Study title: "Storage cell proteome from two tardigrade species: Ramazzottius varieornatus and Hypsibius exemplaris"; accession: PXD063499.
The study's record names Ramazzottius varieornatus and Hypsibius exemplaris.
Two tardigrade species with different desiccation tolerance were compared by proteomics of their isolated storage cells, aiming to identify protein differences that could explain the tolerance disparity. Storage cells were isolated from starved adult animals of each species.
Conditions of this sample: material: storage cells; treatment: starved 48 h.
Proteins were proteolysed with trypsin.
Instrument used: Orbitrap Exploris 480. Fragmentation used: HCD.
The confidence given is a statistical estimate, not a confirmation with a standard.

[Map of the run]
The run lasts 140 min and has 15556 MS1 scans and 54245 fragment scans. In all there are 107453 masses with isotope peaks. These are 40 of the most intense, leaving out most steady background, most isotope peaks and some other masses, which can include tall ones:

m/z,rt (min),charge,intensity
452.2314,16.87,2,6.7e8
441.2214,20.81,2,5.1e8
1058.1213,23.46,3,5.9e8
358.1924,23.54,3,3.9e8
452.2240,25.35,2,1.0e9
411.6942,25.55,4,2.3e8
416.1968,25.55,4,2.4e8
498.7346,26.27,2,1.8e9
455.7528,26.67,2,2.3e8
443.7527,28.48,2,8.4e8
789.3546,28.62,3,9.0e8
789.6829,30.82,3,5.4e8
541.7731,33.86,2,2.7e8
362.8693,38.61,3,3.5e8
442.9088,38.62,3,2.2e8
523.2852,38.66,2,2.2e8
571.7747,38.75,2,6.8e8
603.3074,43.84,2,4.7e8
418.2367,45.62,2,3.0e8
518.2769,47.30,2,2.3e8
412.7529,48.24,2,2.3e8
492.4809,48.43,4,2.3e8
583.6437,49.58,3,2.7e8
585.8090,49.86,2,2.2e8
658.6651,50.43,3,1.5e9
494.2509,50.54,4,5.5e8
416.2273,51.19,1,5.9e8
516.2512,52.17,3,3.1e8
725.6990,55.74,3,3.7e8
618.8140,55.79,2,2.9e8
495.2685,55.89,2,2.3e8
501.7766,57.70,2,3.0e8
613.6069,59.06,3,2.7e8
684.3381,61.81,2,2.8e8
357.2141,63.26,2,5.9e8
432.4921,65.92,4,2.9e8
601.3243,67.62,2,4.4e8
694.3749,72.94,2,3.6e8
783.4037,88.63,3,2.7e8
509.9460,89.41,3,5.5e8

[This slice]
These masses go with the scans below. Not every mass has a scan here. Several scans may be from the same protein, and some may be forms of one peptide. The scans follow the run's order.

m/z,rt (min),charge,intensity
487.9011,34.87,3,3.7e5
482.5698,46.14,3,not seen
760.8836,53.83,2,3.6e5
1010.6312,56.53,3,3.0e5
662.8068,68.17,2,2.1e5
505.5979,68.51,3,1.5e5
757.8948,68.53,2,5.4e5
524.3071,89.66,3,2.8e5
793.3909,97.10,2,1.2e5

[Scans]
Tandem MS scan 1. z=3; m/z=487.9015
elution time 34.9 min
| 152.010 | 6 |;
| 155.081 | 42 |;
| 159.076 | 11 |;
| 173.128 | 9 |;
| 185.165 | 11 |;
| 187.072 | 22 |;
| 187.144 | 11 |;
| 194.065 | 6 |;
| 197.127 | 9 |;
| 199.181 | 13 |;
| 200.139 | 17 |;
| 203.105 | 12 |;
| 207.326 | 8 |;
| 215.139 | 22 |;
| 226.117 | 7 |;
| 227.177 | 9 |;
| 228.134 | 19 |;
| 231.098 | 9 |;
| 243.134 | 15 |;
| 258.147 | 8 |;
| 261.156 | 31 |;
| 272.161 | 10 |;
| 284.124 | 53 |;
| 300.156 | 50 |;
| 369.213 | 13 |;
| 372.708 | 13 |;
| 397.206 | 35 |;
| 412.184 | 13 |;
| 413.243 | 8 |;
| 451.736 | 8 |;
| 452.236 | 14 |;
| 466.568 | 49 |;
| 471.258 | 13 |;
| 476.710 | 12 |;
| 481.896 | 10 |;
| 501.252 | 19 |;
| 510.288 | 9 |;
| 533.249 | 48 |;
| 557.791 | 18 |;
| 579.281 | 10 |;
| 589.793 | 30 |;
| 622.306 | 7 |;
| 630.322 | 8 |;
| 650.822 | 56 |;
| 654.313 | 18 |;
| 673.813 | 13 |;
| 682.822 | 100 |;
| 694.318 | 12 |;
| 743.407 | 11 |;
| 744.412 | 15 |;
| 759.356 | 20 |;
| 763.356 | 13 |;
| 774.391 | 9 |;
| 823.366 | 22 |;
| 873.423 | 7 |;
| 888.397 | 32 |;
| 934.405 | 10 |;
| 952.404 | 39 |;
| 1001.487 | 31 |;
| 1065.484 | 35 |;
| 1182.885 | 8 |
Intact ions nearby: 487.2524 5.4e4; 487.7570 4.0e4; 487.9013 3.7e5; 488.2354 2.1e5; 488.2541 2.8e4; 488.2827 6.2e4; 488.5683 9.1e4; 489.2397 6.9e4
Fragment ions: b2 at 155.081 | internal GE-CO at 159.076 | internal GE at 187.072 | internal IL-CO at 199.181 | internal EI-CO at 215.139 | internal IL at 227.177 | internal EI at 243.134 | y2-H2O at 258.147 | b3 at 284.124 | internal GEI at 300.156 | a4 at 369.213 | b4 at 397.206 | y6^2 at 412.184 | p-CH4SO^3 at 466.568 | y7^2 at 476.710 | p-H2O^3 at 481.896 | b5 at 510.288 | y8^2 at 533.249 | y9-CH4SO^2 at 557.791 | y4 at 579.281 | y9^2 at 589.793 | y5-CH4SO at 630.322 | y11-CH4SO^2 at 650.822 | y10^2 at 654.313 | y11-H2O^2 at 673.813 | y11^2 at 682.822 | y5 at 694.318 | y6 at 823.366 | y7-H2O at 934.405 | y7 at 952.404 | y8-CH4SO at 1001.487 | y8 at 1065.484
Assignment: PGEILEEDRM(+15.99)EK (very high)
From: 26S proteasome non-ATPase regulatory subunit 6 (RvY_07631-1, A0A1D1VB90)

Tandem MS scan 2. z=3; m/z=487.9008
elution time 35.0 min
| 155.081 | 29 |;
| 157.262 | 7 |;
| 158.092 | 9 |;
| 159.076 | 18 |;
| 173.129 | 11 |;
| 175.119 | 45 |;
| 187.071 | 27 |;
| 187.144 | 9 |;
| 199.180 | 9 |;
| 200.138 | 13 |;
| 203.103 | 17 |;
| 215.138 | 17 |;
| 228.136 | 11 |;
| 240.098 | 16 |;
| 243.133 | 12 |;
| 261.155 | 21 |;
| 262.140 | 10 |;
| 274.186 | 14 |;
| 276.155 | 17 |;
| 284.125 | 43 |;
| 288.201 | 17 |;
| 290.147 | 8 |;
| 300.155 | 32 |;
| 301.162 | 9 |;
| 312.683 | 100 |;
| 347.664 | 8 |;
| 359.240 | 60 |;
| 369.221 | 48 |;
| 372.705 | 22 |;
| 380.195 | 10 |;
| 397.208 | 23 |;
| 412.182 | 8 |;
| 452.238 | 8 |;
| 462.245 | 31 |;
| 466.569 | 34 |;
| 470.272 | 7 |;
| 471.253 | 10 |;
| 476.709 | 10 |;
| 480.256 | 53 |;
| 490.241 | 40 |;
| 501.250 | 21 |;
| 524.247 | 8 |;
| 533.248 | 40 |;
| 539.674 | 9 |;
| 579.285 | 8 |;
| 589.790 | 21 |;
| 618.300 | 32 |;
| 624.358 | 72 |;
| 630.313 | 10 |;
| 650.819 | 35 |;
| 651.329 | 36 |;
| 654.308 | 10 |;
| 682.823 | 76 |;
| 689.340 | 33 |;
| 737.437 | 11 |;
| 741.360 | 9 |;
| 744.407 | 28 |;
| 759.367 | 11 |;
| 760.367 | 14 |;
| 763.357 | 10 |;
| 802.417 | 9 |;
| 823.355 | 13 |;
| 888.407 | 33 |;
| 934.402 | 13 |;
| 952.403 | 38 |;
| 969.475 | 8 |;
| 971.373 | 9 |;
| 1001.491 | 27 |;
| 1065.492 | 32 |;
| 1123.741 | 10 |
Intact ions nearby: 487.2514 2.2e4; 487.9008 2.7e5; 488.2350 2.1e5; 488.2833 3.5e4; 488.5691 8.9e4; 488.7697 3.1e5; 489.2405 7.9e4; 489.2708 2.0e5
Same precursor as scan 1 and at about the same time. Recurring here: that scan's y6^2, y7, y7^2, y8, y8^2, y9^2, y10^2 and y11^2.
Fragment ions: b2 at 155.081 | y2 at 276.155 | b3 at 284.125 | y4^2 at 290.147 | internal GEI at 300.155 | y5^2 at 347.664 | b4 at 397.208 | y6^2 at 412.182 | p-CH4SO^3 at 466.569 | y7^2 at 476.709 | y8-CH4SO^2 at 501.250 | y8-H2O^2 at 524.247 | y8^2 at 533.248 | y4 at 579.285 | y9^2 at 589.790 | y11-CH4SO^2 at 650.819 | y10^2 at 654.308 | y11^2 at 682.823 | y6-CH4SO at 759.367 | y6 at 823.355 | y7-CH4SO at 888.407 | y7-H2O at 934.402 | y7 at 952.403 | y8-CH4SO at 1001.491 | y8 at 1065.492
Assignment: PGEILEEDRM(+15.99)EK (very high)
From: 26S proteasome non-ATPase regulatory subunit 6 (RvY_07631-1, A0A1D1VB90)

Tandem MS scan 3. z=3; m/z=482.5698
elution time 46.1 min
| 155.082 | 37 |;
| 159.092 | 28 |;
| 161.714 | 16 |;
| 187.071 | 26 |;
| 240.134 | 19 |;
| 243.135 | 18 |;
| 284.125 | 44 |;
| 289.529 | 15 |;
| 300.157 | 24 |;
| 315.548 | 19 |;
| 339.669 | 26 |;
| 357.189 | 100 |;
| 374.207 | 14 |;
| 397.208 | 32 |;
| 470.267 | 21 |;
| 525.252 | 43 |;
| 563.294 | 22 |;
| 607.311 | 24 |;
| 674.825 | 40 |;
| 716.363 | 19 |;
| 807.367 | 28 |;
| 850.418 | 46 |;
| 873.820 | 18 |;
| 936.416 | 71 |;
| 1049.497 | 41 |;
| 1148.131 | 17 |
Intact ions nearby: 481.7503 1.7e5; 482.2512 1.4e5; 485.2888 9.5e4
Compared with scan 2, the neutral mass is about 15.99 Da lighter. Recurring here: scan 2's b2, b3 and b4. Moved by the same mass, divided by the ion's charge: that scan's y4 to 563.294, y5^2 to 339.669, y6 to 807.367, y7 to 936.416, y8 to 1049.497.
Fragment ions: b2 at 155.082 | internal GE at 187.071 | internal EI at 243.135 | b3 at 284.125 | internal GEI at 300.157 | y5^2 at 339.669 | b4 at 397.208 | y8^2 at 525.252 | y4 at 563.294 | y11^2 at 674.825 | y6 at 807.367 | y7 at 936.416 | y8 at 1049.497
Assignment: PGEILEEDRMEK (very high)
From: 26S proteasome non-ATPase regulatory subunit 6 (RvY_07631-1, A0A1D1VB90)

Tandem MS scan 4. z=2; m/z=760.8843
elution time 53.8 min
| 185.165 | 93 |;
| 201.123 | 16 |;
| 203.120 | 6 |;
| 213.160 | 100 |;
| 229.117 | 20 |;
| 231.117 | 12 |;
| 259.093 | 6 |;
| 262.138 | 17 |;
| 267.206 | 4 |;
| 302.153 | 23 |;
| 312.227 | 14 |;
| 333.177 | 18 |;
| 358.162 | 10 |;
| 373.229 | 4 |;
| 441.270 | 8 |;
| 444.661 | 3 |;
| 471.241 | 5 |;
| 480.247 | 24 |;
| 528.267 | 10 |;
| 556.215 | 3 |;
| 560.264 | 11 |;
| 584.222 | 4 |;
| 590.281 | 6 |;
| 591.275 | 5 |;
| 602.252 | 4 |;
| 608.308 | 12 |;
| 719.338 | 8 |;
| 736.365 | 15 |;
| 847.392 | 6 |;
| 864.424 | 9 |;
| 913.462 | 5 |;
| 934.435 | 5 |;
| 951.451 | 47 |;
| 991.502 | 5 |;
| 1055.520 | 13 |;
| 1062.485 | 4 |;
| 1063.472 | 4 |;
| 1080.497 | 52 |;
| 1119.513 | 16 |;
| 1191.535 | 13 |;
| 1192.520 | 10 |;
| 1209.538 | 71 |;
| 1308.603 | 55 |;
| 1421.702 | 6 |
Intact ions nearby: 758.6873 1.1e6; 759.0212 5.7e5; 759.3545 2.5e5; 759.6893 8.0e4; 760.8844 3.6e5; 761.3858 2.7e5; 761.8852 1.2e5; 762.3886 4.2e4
Fragment ions: a2 at 185.165 | internal VE-CO at 201.123 | b2 at 213.160 | internal VE at 229.117 | internal EE at 259.093 | y2 at 262.138 | b3 at 312.227 | y3 at 333.177 | internal VEE at 358.162 | b4 at 441.270 | y4 at 480.247 | y5-NH3 at 591.275 | y5 at 608.308 | y6-NH3 at 719.338 | y6 at 736.365 | y7-NH3 at 847.392 | y7 at 864.424 | b8 at 913.462 | y8-NH3 at 934.435 | y8 at 951.451 | y9-H2O at 1062.485 | y9-NH3 at 1063.472 | y9 at 1080.497 | y10-H2O at 1191.535 | y10-NH3 at 1192.520 | y10 at 1209.538 | y11 at 1308.603 | y12 at 1421.702
Assignment: VLVEESQQQFADK (very high)
From: Hydroxymethylglutaryl-CoA synthase (RvY_18968-1, A0A1D1W7P8)

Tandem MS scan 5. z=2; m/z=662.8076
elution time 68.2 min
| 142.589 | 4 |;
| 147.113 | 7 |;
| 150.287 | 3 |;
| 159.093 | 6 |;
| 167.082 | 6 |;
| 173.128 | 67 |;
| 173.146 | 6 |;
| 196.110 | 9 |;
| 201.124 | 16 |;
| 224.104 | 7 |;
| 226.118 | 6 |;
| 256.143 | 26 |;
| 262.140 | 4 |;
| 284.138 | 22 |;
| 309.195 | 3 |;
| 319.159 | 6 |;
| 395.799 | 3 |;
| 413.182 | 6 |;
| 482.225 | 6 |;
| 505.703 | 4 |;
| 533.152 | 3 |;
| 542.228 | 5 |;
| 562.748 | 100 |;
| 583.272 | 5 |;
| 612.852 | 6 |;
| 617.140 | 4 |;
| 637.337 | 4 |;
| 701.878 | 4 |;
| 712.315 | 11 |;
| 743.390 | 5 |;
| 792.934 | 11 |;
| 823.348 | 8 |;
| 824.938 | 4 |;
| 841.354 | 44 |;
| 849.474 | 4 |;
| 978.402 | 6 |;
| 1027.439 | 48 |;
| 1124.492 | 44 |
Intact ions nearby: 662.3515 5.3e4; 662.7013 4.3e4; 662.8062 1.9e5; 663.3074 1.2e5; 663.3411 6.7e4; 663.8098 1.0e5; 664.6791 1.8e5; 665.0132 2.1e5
Fragment ions: y1 at 147.113 | imm. W at 159.093 | a2 at 173.128 | b2 at 201.124 | internal PW-CO at 256.143 | y2 at 262.140 | internal PW at 284.138 | y3 at 319.159 | internal PWE at 413.182 | y4 at 482.225 | internal PWEE at 542.228 | y9^2 at 562.748 | y5 at 583.272 | y6 at 712.315 | y7-H2O at 823.348 | y7 at 841.354 | y8 at 1027.439 | y9 at 1124.492
Assignment: TVPWEETYGDK (very high)
From: Hydroxymethylglutaryl-CoA synthase (RvY_18968-1, A0A1D1W7P8)

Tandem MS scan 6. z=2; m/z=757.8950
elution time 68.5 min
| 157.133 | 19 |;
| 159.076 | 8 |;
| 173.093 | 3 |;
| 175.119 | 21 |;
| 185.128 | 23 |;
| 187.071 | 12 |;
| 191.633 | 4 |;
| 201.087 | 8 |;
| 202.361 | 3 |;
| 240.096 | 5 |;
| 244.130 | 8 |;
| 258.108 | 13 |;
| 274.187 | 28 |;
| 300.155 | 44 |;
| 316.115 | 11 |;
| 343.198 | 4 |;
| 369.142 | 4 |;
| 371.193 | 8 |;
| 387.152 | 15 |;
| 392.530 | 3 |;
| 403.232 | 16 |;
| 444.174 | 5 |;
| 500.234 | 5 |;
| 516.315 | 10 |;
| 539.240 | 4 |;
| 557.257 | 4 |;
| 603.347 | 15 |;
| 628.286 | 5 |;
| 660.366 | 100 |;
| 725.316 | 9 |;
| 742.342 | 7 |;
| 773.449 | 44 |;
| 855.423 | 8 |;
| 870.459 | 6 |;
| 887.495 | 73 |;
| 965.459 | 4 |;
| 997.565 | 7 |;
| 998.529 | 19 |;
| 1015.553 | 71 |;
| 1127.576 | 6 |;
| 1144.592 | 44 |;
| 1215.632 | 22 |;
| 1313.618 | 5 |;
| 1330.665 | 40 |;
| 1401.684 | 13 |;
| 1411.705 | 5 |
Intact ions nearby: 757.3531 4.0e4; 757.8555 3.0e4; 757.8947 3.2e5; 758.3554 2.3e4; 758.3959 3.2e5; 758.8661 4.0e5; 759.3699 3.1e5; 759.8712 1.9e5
Fragment ions: a2 at 157.133 | internal AD-CO at 159.076 | internal AE-CO at 173.093 | y1 at 175.119 | b2 at 185.128 | internal AD at 187.071 | internal AE at 201.087 | internal EQ-H2O at 240.096 | internal EQ at 258.108 | y2 at 274.187 | b3 at 300.155 | internal DAE at 316.115 | a4 at 343.198 | b4 at 371.193 | internal ADAE at 387.152 | y3 at 403.232 | internal DAEQ at 444.174 | b5 at 500.234 | y4 at 516.315 | y5 at 603.347 | b6 at 628.286 | y6 at 660.366 | b7-NH3 at 725.316 | b7 at 742.342 | y7 at 773.449 | b8 at 855.423 | y8-NH3 at 870.459 | y8 at 887.495 | y9-NH3 at 998.529 | y9 at 1015.553 | y10-NH3 at 1127.576 | y10 at 1144.592 | y11 at 1215.632 | y12-NH3 at 1313.618 | y12 at 1330.665 | y13 at 1401.684
Assignment: IADAEQNLGSIEVR (very high)
From: 26S proteasome non-ATPase regulatory subunit 6 (RvY_07631-1, A0A1D1VB90)

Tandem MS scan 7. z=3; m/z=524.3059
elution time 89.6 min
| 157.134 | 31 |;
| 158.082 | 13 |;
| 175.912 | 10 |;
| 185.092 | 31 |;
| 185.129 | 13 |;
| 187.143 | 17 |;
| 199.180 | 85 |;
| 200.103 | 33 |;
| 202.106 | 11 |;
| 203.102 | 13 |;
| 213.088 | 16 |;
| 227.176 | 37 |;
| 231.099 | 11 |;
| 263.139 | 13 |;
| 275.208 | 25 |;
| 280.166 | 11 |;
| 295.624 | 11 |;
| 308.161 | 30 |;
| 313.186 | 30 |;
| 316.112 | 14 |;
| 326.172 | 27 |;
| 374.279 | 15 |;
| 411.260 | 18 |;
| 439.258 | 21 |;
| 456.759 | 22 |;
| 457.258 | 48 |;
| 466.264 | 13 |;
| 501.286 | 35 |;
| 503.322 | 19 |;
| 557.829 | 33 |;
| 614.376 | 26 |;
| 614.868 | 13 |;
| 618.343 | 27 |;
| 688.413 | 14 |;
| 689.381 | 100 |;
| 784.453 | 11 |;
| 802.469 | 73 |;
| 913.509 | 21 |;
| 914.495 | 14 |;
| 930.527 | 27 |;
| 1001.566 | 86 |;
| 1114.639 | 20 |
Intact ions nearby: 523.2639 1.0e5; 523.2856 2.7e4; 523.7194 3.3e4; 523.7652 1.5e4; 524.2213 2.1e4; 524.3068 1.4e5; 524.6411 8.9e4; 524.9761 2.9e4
Fragment ions: internal IA-CO at 157.134 | internal IA at 185.129 | internal LI-CO at 199.180 | internal AQ at 200.103 | a2 at 203.102 | b2-H2O at 213.088 | internal LI at 227.176 | b2 at 231.099 | y2 at 275.208 | internal IAQ at 313.186 | internal ADE at 316.112 | b3-H2O at 326.172 | y3 at 374.279 | b4-H2O at 439.258 | y8-H2O^2 at 456.759 | b4 at 457.258 | y9^2 at 501.286 | y4 at 503.322 | y10^2 at 557.829 | y11^2 at 614.376 | y5 at 618.343 | y6 at 689.381 | y7-H2O at 784.453 | y7 at 802.469 | y8-NH3 at 913.509 | y8 at 930.527 | y9 at 1001.566 | y10 at 1114.639
Assignment: ETLIIAQIADEVKK (very high)
From: Trans-1,2-dihydrobenzene-1,2-diol dehydrogenase (RvY_13094-1, A0A1D1VLS7)

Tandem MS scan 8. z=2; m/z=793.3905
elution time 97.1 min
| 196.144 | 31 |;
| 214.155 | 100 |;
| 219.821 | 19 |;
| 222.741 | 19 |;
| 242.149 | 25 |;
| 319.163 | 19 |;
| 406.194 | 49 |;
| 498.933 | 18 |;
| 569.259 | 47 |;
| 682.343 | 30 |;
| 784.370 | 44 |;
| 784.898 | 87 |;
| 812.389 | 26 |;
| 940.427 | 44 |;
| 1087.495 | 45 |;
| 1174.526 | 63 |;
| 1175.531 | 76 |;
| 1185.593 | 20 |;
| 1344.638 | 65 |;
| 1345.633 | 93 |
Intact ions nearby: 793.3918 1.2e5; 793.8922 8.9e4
Fragment ions: a2 at 214.155 | b2 at 242.149 | y3 at 319.163 | y4 at 406.194 | y5 at 569.259 | y6 at 682.343 | y8 at 940.427 | y9 at 1087.495 | y10 at 1174.526 | y10 isotope at 1175.531 | y12 at 1344.638 | y12 isotope at 1345.633
Assignment: QIGLSFEEIYSGDK (very high)
From: Trans-1,2-dihydrobenzene-1,2-diol dehydrogenase (RvY_13094-1, A0A1D1VLS7)

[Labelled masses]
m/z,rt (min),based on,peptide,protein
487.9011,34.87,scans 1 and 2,PGEILEEDRM(+15.99)EK,26S proteasome non-ATPase regulatory subunit 6 (A0A1D1VB90)
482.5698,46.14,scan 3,PGEILEEDRMEK,26S proteasome non-ATPase regulatory subunit 6 (A0A1D1VB90)
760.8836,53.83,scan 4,VLVEESQQQFADK,Hydroxymethylglutaryl-CoA synthase (A0A1D1W7P8)
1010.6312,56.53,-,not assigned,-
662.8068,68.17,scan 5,TVPWEETYGDK,Hydroxymethylglutaryl-CoA synthase (A0A1D1W7P8)
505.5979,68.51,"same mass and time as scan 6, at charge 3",IADAEQNLGSIEVR,26S proteasome non-ATPase regulatory subunit 6 (A0A1D1VB90)
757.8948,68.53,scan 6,IADAEQNLGSIEVR,26S proteasome non-ATPase regulatory subunit 6 (A0A1D1VB90)
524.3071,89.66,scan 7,ETLIIAQIADEVKK,"Trans-1,2-dihydrobenzene-1,2-diol dehydrogenase (A0A1D1VLS7)"
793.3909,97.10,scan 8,QIGLSFEEIYSGDK,"Trans-1,2-dihydrobenzene-1,2-diol dehydrogenase (A0A1D1VLS7)"

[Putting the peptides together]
- Scans 1, 2, 3 and 6: 2 peptides of 26S proteasome non-ATPase regulatory subunit 6 (RvY_07631-1, A0A1D1VB90). These scans cover residues 2-13 and 88-101 of its 389 residues.
- Scans 4 and 5: 2 peptides of Hydroxymethylglutaryl-CoA synthase (RvY_18968-1, A0A1D1W7P8). These scans cover residues 325-335 and 340-352 of its 495 residues.
- Scans 7 and 8: 2 peptides of Trans-1,2-dihydrobenzene-1,2-diol dehydrogenase (RvY_13094-1, A0A1D1VLS7). These scans cover residues 311-338 of its 345 residues.